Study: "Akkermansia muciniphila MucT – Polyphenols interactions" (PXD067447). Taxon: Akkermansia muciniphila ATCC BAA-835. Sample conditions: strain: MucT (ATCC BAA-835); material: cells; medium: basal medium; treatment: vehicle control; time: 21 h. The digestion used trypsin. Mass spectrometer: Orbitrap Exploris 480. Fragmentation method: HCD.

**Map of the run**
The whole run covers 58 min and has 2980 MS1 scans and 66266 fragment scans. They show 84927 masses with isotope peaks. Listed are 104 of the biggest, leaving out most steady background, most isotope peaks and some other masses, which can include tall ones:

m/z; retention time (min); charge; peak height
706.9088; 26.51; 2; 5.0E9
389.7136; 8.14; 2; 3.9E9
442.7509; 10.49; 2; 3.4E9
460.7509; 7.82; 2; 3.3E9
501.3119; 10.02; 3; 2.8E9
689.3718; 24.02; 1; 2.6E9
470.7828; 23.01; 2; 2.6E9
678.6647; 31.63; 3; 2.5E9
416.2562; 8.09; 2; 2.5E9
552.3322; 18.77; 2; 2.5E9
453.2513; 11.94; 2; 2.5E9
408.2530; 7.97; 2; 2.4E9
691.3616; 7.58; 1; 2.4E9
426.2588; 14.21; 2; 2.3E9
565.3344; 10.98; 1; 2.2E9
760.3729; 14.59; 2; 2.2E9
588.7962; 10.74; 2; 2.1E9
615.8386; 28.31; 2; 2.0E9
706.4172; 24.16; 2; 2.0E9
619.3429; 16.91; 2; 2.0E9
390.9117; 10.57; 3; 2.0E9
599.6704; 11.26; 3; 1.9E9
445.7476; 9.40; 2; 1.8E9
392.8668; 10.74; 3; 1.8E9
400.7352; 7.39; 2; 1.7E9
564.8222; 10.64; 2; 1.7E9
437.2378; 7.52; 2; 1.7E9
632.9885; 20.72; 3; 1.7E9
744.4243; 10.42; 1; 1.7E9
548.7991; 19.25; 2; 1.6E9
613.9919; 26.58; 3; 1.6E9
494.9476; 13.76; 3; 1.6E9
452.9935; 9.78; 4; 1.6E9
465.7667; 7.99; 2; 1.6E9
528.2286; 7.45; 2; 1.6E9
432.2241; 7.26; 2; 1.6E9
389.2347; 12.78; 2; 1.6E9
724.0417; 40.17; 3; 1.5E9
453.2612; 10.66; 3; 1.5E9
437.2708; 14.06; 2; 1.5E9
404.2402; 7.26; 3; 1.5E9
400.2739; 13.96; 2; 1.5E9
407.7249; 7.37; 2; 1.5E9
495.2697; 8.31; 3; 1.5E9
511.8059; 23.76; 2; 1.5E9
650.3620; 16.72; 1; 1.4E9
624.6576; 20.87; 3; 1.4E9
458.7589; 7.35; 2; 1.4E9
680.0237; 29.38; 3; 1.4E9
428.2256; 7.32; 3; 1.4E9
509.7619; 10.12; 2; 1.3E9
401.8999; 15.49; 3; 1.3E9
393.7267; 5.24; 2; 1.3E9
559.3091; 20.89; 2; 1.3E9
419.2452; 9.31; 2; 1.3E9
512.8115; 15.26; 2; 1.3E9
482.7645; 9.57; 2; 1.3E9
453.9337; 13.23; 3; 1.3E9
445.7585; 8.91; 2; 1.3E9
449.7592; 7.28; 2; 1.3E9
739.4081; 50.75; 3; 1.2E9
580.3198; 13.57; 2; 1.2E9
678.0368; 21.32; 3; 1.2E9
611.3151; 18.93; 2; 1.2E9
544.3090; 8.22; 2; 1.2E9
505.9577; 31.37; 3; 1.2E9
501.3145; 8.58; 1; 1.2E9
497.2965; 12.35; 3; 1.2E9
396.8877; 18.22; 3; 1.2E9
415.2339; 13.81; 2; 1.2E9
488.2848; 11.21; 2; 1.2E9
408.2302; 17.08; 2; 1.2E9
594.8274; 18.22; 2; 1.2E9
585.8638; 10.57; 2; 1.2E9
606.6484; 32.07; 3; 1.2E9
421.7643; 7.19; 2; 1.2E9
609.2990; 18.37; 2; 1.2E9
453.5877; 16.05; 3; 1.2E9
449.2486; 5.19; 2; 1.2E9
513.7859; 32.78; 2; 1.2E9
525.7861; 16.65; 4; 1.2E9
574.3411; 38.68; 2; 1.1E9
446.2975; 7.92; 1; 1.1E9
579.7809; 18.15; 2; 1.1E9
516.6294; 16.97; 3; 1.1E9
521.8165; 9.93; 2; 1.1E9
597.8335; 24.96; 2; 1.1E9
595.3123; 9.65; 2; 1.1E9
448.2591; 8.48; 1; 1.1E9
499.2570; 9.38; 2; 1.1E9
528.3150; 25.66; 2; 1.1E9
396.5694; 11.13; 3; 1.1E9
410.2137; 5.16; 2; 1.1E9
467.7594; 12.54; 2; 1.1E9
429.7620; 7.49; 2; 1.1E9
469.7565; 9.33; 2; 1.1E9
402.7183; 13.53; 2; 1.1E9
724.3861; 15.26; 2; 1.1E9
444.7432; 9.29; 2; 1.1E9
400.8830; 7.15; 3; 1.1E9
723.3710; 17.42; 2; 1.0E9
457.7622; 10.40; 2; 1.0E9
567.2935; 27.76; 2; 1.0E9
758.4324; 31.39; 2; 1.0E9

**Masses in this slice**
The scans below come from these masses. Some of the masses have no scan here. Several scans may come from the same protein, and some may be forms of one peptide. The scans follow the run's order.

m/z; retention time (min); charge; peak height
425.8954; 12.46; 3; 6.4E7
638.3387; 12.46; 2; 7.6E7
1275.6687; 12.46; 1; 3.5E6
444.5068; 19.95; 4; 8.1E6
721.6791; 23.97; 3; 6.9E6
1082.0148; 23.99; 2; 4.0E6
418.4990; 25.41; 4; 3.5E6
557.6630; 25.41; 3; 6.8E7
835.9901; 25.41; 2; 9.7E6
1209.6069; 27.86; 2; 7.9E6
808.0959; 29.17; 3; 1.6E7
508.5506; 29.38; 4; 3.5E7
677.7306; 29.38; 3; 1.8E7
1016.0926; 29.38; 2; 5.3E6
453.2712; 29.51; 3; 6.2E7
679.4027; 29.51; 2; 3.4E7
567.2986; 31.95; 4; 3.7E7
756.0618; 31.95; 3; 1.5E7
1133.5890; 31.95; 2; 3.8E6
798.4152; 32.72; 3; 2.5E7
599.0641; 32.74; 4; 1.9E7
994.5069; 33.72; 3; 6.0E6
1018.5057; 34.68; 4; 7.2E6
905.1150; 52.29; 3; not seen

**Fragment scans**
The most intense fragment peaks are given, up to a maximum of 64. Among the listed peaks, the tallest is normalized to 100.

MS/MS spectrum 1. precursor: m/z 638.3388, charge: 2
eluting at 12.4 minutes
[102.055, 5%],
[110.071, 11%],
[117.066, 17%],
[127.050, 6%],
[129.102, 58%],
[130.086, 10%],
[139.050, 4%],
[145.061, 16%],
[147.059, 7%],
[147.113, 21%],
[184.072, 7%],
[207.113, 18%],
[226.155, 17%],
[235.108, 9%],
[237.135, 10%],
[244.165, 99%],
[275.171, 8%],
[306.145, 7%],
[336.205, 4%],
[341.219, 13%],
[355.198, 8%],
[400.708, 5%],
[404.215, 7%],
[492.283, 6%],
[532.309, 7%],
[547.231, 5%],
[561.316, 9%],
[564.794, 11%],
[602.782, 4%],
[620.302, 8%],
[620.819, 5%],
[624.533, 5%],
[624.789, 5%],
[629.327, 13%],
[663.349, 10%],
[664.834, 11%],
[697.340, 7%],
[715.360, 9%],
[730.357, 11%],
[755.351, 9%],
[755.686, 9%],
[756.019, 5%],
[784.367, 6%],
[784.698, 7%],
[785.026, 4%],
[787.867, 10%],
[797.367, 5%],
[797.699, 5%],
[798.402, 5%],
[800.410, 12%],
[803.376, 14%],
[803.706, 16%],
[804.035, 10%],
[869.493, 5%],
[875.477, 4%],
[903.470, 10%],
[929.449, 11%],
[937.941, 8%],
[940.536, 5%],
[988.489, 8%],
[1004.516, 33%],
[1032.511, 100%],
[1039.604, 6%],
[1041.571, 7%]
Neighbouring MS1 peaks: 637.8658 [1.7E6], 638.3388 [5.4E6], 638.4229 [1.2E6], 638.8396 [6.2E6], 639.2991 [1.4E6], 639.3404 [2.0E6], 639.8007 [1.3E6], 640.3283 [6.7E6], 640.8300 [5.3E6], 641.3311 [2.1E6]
Explained peaks:
ion	m/z
y1	147.113
y2	244.165
y7	715.360
y10	1041.571
b2	235.108
b3	306.145
b5	561.316
b9	903.470
b10	1032.511
y1-18	129.102
y1-17	130.086
y2-18	226.155
y3-18	355.198
a2	207.113
a9	875.477
a10	1004.516
precursor-18(2+)	629.327
internal SG-28	117.066
internal SG-18	127.050
internal SG	145.061
imm(E)	102.055
Assignment: SFAVRPSGTEPK - 99%

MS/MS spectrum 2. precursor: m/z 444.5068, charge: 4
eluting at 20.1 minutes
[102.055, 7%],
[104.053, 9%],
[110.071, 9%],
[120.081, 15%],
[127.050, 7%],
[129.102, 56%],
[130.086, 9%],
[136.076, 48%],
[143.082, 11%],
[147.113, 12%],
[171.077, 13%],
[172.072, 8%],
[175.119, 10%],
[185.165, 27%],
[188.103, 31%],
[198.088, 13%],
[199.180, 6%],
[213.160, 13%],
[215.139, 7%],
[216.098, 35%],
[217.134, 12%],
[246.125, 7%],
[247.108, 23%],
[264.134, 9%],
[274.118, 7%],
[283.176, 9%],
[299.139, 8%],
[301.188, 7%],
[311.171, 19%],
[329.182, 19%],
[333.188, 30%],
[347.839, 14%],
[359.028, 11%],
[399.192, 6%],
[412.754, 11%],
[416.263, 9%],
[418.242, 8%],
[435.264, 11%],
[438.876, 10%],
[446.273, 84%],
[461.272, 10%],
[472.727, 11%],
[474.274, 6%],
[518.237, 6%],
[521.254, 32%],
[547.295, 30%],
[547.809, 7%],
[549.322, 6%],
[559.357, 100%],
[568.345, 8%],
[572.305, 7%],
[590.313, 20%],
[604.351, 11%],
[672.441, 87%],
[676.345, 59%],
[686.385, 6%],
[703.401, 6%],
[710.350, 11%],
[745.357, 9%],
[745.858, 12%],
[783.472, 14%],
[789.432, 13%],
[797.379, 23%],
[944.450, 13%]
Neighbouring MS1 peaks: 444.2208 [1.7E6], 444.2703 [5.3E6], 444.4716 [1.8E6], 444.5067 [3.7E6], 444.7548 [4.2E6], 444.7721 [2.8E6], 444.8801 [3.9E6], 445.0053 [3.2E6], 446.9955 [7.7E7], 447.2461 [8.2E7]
Explained peaks:
ion	m/z
y1	147.113
y6	568.345
y10(2+)	474.274
y11(2+)	547.809
y12(2+)	604.351
y1-18	129.102
y1-17	130.086
imm(H)	110.071
imm(F)	120.081
imm(Y)	136.076
Assignment: IKYYLFGHGKPGAPVK - 90%
Likely co-fragmented peptide: NTLIIGTR [z=2] - y1 175.119, b2 216.098, b3 329.182, y3 333.188, y4 446.273, y5 559.357, y6 672.441

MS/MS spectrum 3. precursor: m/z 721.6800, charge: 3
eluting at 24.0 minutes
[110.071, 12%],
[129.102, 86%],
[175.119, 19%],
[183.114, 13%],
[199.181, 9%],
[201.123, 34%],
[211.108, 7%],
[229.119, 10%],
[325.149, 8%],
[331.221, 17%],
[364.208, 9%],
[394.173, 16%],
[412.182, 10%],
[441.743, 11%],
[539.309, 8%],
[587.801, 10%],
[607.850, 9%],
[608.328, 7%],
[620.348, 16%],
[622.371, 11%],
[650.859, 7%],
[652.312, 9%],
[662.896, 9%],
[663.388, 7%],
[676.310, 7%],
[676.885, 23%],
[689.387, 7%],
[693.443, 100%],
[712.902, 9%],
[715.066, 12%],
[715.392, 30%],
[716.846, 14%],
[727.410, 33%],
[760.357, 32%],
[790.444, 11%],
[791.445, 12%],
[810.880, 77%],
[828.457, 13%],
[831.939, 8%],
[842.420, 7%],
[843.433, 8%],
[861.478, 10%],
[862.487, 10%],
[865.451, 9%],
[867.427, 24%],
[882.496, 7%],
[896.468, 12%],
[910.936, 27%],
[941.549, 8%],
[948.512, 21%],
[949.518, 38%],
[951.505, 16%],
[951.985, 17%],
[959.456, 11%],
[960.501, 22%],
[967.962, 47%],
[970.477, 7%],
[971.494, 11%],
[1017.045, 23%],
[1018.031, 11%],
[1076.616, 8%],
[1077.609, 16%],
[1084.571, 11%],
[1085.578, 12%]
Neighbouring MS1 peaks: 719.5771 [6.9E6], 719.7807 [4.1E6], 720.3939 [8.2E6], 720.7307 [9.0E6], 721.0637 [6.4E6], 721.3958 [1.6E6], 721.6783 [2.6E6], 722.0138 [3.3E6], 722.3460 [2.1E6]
Explained peaks:
ion	m/z
y1	175.119
y2	331.221
y7	882.496
y7(2+)	441.743
y9(2+)	587.801
y10(2+)	652.312
y11(2+)	716.846
y12(2+)	760.357
y13(2+)	810.880
y14(2+)	867.427
y15(2+)	910.936
y16(2+)	967.962
b2	229.119
y7-17	865.451
y16-17(2+)	959.456
b2-18	211.108
b3-18	325.149
b4-18	412.182
a2	201.123
Assignment: EVNSLTSEEYEPLPEDRR - 99%

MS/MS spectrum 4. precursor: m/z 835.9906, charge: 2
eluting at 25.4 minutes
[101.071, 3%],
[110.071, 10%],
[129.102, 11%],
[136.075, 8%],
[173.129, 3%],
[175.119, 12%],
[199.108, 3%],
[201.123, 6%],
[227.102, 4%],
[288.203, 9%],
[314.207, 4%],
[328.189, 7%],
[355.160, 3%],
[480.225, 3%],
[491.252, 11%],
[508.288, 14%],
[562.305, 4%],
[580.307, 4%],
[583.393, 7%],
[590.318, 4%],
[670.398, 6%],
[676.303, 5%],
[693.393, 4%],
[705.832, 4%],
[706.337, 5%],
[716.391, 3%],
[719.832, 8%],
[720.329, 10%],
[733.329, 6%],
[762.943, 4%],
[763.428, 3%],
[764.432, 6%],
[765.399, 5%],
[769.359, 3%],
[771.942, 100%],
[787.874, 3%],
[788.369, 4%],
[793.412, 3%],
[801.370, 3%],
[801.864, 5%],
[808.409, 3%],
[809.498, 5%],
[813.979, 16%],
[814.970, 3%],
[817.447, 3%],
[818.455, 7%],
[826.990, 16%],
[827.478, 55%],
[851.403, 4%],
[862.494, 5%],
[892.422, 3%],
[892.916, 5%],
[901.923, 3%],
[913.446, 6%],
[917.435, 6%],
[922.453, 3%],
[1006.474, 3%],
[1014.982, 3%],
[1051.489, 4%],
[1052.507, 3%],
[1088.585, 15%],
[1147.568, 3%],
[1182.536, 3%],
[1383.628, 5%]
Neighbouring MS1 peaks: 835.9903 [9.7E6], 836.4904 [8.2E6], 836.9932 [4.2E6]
Explained peaks:
ion	m/z
y8	862.494
y10	1088.585
b2	201.123
b3	314.207
b5	583.393
b7	809.498
b11(2+)	670.398
b14(2+)	762.943
y1-18	129.102
a2	173.129
precursor-18(2+)	826.990
precursor-17(2+)	827.478
Assignment: TVLLRPELFNRGGAK - 90%
Likely co-fragmented peptide: GVNRHESHPETGHYVTPEQMEEEVRMMK [z=4] - y6 793.412, b8 917.435, y7 922.453, y8 1051.489, y9 1182.536

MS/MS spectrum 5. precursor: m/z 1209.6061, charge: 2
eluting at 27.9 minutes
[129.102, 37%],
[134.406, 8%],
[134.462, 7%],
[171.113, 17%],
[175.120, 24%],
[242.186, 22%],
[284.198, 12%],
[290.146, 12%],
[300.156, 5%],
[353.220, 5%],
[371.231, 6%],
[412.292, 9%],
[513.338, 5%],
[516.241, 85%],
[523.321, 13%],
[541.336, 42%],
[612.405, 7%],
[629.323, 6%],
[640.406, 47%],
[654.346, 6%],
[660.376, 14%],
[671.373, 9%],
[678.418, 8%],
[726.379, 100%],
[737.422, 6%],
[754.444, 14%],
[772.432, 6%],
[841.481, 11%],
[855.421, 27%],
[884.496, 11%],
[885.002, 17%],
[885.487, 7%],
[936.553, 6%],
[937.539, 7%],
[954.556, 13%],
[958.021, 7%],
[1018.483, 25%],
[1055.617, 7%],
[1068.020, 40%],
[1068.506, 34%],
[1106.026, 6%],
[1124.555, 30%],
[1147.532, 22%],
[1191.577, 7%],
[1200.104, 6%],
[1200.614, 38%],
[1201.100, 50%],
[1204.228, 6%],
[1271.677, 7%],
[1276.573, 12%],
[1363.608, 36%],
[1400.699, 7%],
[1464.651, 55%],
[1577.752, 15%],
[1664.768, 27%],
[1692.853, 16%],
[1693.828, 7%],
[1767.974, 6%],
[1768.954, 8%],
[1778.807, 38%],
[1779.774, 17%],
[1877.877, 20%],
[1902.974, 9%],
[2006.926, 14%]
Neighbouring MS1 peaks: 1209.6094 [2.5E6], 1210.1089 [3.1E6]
Explained peaks:
ion	m/z
y1	175.120
y2	290.146
y4	516.241
y5	629.323
y6	726.379
y7	855.421
y8	1018.483
y9	1147.532
y10	1276.573
y11	1363.608
y12	1464.651
y13	1577.752
y14	1664.768
y15	1778.807
y16	1877.877
y17	2006.926
y18(2+)	1068.020
y19(2+)	1124.555
b2	171.113
b3	284.198
b4	412.292
b5	541.336
b6	640.406
b7	754.444
b8	841.481
b9	954.556
b10	1055.617
b12	1271.677
b15	1692.853
b17	1902.974
b5-18	523.321
b7-17	737.422
b9-18	936.553
b9-17	937.539
a5	513.338
a6	612.405
precursor-18(2+)	1200.614
precursor-17(2+)	1201.100
internal IK	242.186
internal IKE-18	353.220
internal IKE	371.231
Assignment: AVIKEVNSLTSEEYEPLPEDR - 99%

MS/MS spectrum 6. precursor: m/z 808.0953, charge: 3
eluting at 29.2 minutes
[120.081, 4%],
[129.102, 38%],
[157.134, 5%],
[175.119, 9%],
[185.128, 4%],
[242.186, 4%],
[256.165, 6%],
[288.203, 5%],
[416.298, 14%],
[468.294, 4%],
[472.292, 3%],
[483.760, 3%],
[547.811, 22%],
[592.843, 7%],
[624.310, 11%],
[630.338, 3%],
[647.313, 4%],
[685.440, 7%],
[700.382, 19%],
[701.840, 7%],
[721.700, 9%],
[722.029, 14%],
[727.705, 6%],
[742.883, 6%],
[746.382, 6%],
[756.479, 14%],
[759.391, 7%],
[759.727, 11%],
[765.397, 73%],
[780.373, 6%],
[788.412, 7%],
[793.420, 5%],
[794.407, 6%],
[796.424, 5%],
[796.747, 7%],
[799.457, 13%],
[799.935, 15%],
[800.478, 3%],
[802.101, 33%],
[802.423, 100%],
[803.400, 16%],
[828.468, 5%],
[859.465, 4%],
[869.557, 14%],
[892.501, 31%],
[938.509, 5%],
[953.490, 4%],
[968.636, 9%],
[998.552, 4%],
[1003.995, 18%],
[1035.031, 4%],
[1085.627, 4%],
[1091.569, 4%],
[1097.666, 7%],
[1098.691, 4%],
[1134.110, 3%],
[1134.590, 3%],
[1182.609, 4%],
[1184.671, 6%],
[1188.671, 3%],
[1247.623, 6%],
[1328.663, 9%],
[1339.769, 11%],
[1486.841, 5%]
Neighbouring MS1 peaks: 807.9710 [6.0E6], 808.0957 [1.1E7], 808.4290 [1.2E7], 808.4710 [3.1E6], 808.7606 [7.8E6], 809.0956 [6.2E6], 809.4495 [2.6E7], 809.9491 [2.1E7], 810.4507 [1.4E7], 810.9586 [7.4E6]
Explained peaks:
ion	m/z
y3	416.298
y7	938.509
y8(2+)	547.811
b8	892.501
b12	1328.663
b13(2+)	742.883
b17(2+)	1003.995
y1-18	129.102
y2-18	242.186
precursor-17(3+)	802.423
imm(F)	120.081
Assignment: RGTLHVLDSSFDRIYMDRLK - 60%; else none of these - 40%
Likely co-fragmented peptide: KFGGQEVIAGNIIIR [z=2] - y1 175.119, y2 288.203, b6 647.313, y6 685.440, b7 746.382, y7 756.479, b8 859.465, y8 869.557, y10 1097.666, y13 1339.769, y14 1486.841

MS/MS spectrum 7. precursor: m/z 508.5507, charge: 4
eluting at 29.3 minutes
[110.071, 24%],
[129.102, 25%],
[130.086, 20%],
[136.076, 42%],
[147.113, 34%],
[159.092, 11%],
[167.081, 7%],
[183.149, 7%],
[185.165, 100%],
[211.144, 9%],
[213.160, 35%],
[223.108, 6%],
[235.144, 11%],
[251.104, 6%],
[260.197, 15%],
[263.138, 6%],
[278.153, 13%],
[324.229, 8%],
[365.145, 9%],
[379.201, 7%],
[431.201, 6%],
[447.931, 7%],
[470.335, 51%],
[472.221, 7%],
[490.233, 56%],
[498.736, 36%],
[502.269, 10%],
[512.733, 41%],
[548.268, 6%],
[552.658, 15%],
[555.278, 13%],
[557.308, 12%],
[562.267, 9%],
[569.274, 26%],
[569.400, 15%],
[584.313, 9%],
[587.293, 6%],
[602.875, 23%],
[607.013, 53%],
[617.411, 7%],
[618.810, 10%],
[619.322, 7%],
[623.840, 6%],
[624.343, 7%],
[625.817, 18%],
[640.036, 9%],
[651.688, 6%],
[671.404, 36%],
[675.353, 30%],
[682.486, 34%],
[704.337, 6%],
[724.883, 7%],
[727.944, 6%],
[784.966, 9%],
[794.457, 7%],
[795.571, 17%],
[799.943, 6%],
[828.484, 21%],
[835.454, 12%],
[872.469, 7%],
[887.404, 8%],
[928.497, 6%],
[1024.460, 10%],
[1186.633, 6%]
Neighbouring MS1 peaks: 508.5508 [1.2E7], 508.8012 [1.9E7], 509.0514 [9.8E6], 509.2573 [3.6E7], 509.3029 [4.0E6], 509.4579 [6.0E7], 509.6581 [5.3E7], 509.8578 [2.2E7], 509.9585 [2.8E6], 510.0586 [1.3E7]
Explained peaks:
ion	m/z
y1	147.113
y2	260.197
y4	470.335
y5	569.400
y6	682.486
y7	795.571
y12(2+)	602.875
y13(2+)	671.404
y14(2+)	727.944
y15(2+)	784.966
y16(2+)	828.484
y16(3+)	552.658
y17(3+)	607.013
y18(3+)	640.036
b2	213.160
b12(2+)	618.810
b13(2+)	675.353
y1-18	129.102
y1-17	130.086
a2	185.165
internal PL-28	183.149
internal PL	211.144
internal YS-28	223.108
internal VY-28	235.144
internal YS	251.104
internal VY	263.138
internal PLL	324.229
internal YSN	365.145
imm(H)	110.071
imm(Y)	136.076
Assignment: IVYSNLHGTGGHIIVPLLK - 99%

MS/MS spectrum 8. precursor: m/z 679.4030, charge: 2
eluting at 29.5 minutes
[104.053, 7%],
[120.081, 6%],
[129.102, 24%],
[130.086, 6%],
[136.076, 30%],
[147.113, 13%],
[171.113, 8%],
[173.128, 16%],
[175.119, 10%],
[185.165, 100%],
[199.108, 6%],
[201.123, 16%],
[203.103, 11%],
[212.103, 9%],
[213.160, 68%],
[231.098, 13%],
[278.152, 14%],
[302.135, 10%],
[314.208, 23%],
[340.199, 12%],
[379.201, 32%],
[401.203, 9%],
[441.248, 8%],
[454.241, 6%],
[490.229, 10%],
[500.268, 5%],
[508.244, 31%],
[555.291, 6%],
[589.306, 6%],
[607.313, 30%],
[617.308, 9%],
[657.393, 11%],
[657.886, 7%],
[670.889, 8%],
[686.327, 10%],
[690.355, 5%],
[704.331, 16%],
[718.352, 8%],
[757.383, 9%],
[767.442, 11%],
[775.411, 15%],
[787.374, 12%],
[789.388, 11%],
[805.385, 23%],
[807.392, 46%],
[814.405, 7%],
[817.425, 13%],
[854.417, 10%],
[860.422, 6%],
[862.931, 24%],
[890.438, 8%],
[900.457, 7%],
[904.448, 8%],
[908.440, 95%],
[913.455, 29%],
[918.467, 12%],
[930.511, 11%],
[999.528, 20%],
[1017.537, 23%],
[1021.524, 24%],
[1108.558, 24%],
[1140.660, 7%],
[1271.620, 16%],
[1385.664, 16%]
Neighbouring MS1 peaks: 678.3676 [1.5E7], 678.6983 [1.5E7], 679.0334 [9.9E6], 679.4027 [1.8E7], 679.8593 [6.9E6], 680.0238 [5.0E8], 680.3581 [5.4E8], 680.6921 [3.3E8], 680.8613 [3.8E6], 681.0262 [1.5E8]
Relative to scan 4, this peptide measures about 313.18 Da lighter. Shared peaks include that scan's b2 and b3. Shifted by that mass: scan 4's y10 to 775.411 (y6 here).
Explained peaks:
ion	m/z
y1	175.119
y6	775.411
b2	201.123
b3	314.208
y6-18(2+)	379.201
y9-17	1140.660
a2	173.128
precursor-17(2+)	670.889
imm(F)	120.081
Assignment: TVLLRPELFNR - 90%
Likely co-fragmented peptide: LVTPNKNYSITEAVETMK [z=3] - y1 147.113, b2 213.160, y2 278.152, y4 508.244, y5 607.313, b7 767.442, y7 807.392, y8 908.440, b9 1017.537, y9 1021.524, y10 1108.558, y11 1271.620, y12 1385.664

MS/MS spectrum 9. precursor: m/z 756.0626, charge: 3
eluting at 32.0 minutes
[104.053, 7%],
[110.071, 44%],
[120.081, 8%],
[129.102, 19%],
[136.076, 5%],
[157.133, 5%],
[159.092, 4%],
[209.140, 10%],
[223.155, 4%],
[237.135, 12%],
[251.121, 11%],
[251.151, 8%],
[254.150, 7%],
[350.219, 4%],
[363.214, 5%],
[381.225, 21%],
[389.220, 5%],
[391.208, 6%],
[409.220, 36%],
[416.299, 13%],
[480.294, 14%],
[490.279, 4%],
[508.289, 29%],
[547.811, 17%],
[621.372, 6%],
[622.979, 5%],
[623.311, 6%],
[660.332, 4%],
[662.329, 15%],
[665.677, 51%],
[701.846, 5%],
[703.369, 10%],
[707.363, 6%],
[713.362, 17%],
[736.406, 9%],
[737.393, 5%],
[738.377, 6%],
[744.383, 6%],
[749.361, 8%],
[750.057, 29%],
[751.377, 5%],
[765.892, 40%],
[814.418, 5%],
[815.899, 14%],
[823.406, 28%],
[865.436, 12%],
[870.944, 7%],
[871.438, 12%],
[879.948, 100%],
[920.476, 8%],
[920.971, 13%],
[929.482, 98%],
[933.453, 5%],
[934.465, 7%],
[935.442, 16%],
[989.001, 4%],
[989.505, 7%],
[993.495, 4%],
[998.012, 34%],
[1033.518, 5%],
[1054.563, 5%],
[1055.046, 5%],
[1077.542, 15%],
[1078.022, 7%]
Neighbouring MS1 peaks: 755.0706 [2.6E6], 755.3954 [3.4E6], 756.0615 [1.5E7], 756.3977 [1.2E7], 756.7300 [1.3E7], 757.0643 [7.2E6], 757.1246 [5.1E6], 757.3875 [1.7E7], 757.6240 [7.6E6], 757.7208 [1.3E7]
Explained peaks:
ion	m/z
y3	416.299
y8(2+)	547.811
y12(2+)	765.892
y13(2+)	823.406
y14(2+)	879.948
y15(2+)	929.482
y16(2+)	998.012
y16(3+)	665.677
y17(2+)	1054.563
y17(3+)	703.369
b4	409.220
b5	508.289
b6	621.372
b7	736.406
y1-18	129.102
y14-18(2+)	870.944
y14-17(2+)	871.438
y15-18(2+)	920.476
y15-17(2+)	920.971
y16-18(2+)	989.001
y16-17(2+)	989.505
b3-18	254.150
b4-18	391.208
b5-18	490.279
a4	381.225
a5	480.294
precursor-18(3+)	750.057
internal HV-28	209.140
internal LH-28	223.155
internal HV	237.135
internal LH	251.151
internal LHV	350.219
imm(M)	104.053
imm(H)	110.071
imm(F)	120.081
imm(Y)	136.076
Assignment: GTLHVLDSSFDRIYMDRLK - 90%

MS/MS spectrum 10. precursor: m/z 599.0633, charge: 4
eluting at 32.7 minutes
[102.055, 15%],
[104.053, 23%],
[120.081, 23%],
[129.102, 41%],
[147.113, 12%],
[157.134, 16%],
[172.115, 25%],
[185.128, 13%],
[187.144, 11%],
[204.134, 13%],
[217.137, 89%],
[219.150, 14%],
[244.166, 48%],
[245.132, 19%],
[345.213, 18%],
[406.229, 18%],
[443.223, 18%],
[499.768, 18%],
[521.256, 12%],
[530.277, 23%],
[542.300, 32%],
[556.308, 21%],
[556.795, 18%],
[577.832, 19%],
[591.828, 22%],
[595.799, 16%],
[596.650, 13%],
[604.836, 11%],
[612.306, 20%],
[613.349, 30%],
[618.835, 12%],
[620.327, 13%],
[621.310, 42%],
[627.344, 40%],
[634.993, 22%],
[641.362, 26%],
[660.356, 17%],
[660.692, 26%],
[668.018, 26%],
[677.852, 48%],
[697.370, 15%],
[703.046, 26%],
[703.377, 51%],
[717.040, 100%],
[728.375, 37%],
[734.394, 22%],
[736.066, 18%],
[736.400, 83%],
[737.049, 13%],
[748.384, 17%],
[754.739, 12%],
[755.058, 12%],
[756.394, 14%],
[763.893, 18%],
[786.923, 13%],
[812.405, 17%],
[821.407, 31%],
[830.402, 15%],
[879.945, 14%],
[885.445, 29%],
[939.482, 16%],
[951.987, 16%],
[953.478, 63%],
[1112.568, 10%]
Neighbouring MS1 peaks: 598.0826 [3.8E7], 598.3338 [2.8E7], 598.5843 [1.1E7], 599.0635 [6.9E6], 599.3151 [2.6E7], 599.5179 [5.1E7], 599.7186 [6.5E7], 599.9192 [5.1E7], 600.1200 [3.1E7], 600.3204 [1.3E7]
Explained peaks:
ion	m/z
y1	147.113
y2	244.166
y17(3+)	596.650
y18(2+)	951.987
y18(3+)	634.993
y19(3+)	668.018
y20(3+)	717.040
y21(3+)	754.739
b2	245.132
y1-18	129.102
a2	217.137
imm(E)	102.055
imm(M)	104.053
imm(F)	120.081
Assignment: MIFVDLADGRSFAVRPSGTEPK - 90%

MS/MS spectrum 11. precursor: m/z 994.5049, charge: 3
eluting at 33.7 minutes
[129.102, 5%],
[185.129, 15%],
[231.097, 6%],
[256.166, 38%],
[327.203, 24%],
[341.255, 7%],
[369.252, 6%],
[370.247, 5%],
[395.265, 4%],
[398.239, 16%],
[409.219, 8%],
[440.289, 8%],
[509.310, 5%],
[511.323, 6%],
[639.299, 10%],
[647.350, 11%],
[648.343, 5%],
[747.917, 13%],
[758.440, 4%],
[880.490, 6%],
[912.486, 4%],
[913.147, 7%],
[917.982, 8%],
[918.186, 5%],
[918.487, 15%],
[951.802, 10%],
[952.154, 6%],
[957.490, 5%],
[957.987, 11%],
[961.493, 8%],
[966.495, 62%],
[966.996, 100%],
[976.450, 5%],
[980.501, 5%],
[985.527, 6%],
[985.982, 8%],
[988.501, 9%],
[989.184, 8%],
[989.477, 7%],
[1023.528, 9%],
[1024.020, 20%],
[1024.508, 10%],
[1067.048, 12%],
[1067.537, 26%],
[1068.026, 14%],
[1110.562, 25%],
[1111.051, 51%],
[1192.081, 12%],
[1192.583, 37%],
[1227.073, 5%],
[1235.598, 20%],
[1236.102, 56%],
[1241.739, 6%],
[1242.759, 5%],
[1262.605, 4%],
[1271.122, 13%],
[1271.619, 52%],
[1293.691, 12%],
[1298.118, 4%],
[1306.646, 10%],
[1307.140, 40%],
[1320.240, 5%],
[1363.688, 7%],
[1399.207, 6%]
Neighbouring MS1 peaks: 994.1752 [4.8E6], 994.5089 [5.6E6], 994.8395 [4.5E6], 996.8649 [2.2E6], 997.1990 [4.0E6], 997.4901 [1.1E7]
Explained peaks:
ion	m/z
y3	409.219
y12	1293.691
y12(2+)	647.350
y17(2+)	917.982
y18(2+)	966.495
y19(2+)	1024.020
y20(2+)	1067.537
y21(2+)	1111.051
y22(2+)	1192.583
y23(2+)	1236.102
y24(2+)	1271.619
y25(2+)	1307.140
y26(2+)	1363.688
y27(2+)	1399.207
b2	185.129
b3	256.166
b4	369.252
b5	440.289
b6	511.323
y18-18(2+)	957.490
y18-17(2+)	957.987
y23-18(2+)	1227.073
y24-18(2+)	1262.605
y25-18(2+)	1298.118
a4	341.255
precursor-18(3+)	988.501
internal AALA	327.203
y17(2+) 13C	918.487
y18(2+) 13C	966.996
Assignment: IAALAASYSSN(deam)PPTEVDGVTVSGIRDFSR - 80%; else none of these - 20%

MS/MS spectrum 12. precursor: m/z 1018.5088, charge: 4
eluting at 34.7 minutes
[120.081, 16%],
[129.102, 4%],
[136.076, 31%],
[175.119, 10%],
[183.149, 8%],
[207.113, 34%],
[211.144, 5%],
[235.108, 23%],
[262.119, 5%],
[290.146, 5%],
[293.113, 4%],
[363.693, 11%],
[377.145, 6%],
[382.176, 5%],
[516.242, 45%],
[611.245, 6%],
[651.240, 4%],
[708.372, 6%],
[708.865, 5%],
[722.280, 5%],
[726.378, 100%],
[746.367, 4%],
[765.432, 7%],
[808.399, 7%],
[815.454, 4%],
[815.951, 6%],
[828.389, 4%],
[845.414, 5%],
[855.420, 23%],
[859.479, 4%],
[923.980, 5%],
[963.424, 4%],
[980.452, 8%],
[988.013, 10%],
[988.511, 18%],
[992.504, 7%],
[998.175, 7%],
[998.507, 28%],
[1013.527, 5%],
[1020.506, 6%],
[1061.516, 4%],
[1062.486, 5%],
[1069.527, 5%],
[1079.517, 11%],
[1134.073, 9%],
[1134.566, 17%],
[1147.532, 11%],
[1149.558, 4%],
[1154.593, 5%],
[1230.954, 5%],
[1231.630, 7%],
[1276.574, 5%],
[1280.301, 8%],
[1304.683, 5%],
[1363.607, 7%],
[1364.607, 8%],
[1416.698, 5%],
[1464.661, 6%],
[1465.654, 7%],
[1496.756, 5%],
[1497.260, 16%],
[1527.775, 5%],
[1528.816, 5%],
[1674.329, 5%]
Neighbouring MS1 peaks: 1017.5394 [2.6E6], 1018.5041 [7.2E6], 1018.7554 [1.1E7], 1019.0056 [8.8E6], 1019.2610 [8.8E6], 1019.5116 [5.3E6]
Compared with scan 5, the neutral mass is about 1652.81 Da heavier. Recurring here: that scan's y2, y4, y6, y7, y9, y10, y11 and y12.
Explained peaks:
ion	m/z
y1	175.119
y2	290.146
y4	516.242
y6	726.378
y6(2+)	363.693
y7	855.420
y9	1147.532
y10	1276.574
y11	1363.607
y12	1464.661
y26(2+)	1496.756
y26(3+)	998.175
b2	235.108
b3	382.176
b5	611.245
b9	980.452
b10	1079.517
y6-18	708.372
b6-17	651.240
b7-17	722.280
b9-17	963.424
b10-18	1061.516
b10-17	1062.486
a2	207.113
internal PL-28	183.149
internal PL	211.144
internal FN	262.119
internal EY	293.113
internal FND	377.145
imm(F)	120.081
imm(Y)	136.076
y11 13C	1364.607
y12 13C	1465.654
y26(2+) 13C	1497.260
Assignment: AYFNDGAQLVPPHDKAVIKEVNSLTSEEYEPLPEDR - 90%

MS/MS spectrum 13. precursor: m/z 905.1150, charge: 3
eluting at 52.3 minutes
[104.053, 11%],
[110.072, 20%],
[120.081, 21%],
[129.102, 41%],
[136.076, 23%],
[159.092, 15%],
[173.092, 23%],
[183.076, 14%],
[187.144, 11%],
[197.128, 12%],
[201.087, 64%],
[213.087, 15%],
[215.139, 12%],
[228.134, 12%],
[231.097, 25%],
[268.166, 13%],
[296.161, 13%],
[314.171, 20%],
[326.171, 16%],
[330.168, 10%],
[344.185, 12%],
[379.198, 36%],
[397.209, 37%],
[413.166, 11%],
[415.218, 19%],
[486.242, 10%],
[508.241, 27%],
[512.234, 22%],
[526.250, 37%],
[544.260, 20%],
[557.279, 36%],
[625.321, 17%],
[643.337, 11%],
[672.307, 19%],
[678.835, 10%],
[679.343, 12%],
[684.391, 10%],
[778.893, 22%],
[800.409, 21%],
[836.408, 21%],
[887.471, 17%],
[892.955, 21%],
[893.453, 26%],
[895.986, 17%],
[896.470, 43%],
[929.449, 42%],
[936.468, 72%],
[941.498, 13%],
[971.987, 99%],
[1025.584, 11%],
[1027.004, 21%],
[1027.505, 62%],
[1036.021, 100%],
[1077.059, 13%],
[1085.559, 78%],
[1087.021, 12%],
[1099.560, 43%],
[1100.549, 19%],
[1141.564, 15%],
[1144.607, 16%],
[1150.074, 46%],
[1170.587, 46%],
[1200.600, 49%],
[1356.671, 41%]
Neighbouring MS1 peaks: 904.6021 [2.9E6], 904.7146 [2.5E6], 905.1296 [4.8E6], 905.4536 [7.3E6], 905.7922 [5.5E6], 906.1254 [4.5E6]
Explained peaks:
ion	m/z
y4	486.242
y5	557.279
y6	672.307
y7	800.409
y10	1099.560
y11	1170.587
y12	1356.671
y12(2+)	678.835
y14(2+)	778.893
y15(2+)	836.408
y16(2+)	892.955
y17(2+)	936.468
y18(2+)	971.987
y19(2+)	1036.021
y20(2+)	1085.559
y21(2+)	1150.074
y22(2+)	1200.600
b2	201.087
b3	314.171
b4	415.218
b5	544.260
b6	643.337
b9	929.449
y19-18(2+)	1027.004
y19-17(2+)	1027.505
y21-17(2+)	1141.564
b2-18	183.076
b3-18	296.161
b4-18	397.209
b5-18	526.250
b6-18	625.321
a2	173.092
internal LT-28	187.144
internal LT-18	197.128
internal TE-18	213.087
internal LT	215.139
internal VQ	228.134
internal TE	231.097
internal LTE-18	326.171
internal TEV	330.168
internal LTE	344.185
imm(H)	110.072
imm(W)	159.092
y16(2+) 13C	893.453
Assignment: EALTEVQASLDSLWAAVEKDAHSRS - 90%

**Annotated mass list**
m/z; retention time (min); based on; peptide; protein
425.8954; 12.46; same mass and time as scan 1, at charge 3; SFAVRPSGTEPK; Phosphoglucomutase/phosphomannomutase alpha/beta/alpha domain I (B2ULV5)
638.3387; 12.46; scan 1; SFAVRPSGTEPK; Phosphoglucomutase/phosphomannomutase alpha/beta/alpha domain I (B2ULV5)
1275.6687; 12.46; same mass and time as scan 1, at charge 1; SFAVRPSGTEPK; Phosphoglucomutase/phosphomannomutase alpha/beta/alpha domain I (B2ULV5)
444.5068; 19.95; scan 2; IKYYLFGHGKPGAPVK; Phosphoglucomutase/phosphomannomutase alpha/beta/alpha domain I (B2ULV5)
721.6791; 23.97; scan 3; EVNSLTSEEYEPLPEDRR; Phosphoglucomutase/phosphomannomutase alpha/beta/alpha domain I (B2ULV5)
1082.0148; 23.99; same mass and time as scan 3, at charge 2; EVNSLTSEEYEPLPEDRR; Phosphoglucomutase/phosphomannomutase alpha/beta/alpha domain I (B2ULV5)
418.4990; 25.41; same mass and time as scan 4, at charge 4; TVLLRPELFNRGGAK; Phosphoglucomutase/phosphomannomutase alpha/beta/alpha domain I (B2ULV5)
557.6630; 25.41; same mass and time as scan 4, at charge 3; TVLLRPELFNRGGAK; Phosphoglucomutase/phosphomannomutase alpha/beta/alpha domain I (B2ULV5)
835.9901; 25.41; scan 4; TVLLRPELFNRGGAK; Phosphoglucomutase/phosphomannomutase alpha/beta/alpha domain I (B2ULV5)
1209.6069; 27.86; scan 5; AVIKEVNSLTSEEYEPLPEDR; Phosphoglucomutase/phosphomannomutase alpha/beta/alpha domain I (B2ULV5)
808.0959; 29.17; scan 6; RGTLHVLDSSFDRIYMDRLK (uncertain); Phosphoglucomutase/phosphomannomutase alpha/beta/alpha domain I (B2ULV5), if the peptide is right
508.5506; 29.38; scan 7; IVYSNLHGTGGHIIVPLLK; Phosphoglucomutase/phosphomannomutase alpha/beta/alpha domain I (B2ULV5)
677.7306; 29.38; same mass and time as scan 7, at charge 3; IVYSNLHGTGGHIIVPLLK; Phosphoglucomutase/phosphomannomutase alpha/beta/alpha domain I (B2ULV5)
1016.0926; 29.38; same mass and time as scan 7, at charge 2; IVYSNLHGTGGHIIVPLLK; Phosphoglucomutase/phosphomannomutase alpha/beta/alpha domain I (B2ULV5)
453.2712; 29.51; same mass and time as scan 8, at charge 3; TVLLRPELFNR; Phosphoglucomutase/phosphomannomutase alpha/beta/alpha domain I (B2ULV5)
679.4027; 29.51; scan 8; TVLLRPELFNR; Phosphoglucomutase/phosphomannomutase alpha/beta/alpha domain I (B2ULV5)
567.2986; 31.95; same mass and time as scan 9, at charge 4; GTLHVLDSSFDRIYMDRLK; Phosphoglucomutase/phosphomannomutase alpha/beta/alpha domain I (B2ULV5)
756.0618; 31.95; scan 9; GTLHVLDSSFDRIYMDRLK; Phosphoglucomutase/phosphomannomutase alpha/beta/alpha domain I (B2ULV5)
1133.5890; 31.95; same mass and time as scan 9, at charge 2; GTLHVLDSSFDRIYMDRLK; Phosphoglucomutase/phosphomannomutase alpha/beta/alpha domain I (B2ULV5)
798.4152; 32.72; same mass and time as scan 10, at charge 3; MIFVDLADGRSFAVRPSGTEPK; Phosphoglucomutase/phosphomannomutase alpha/beta/alpha domain I (B2ULV5)
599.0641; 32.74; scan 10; MIFVDLADGRSFAVRPSGTEPK; Phosphoglucomutase/phosphomannomutase alpha/beta/alpha domain I (B2ULV5)
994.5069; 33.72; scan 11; IAALAASYSSN(deam)PPTEVDGVTVSGIRDFSR (uncertain); Phosphoglucomutase/phosphomannomutase alpha/beta/alpha domain I (B2ULV5), if the peptide is right
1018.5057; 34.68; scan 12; AYFNDGAQLVPPHDKAVIKEVNSLTSEEYEPLPEDR; Phosphoglucomutase/phosphomannomutase alpha/beta/alpha domain I (B2ULV5)
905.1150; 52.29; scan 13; EALTEVQASLDSLWAAVEKDAHSRS; Phosphoglucomutase/phosphomannomutase alpha/beta/alpha domain I (B2ULV5)

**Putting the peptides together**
- Scans 1, 2, 3, 4, 5, 7, 8, 9, 10, 12 and 13: 11 peptides of Phosphoglucomutase/phosphomannomutase alpha/beta/alpha domain I (Amuc_0155, B2ULV5). These scans cover residues 208-297 and 589-651 of its 651 residues. Scans 6 and 11 may belong here too.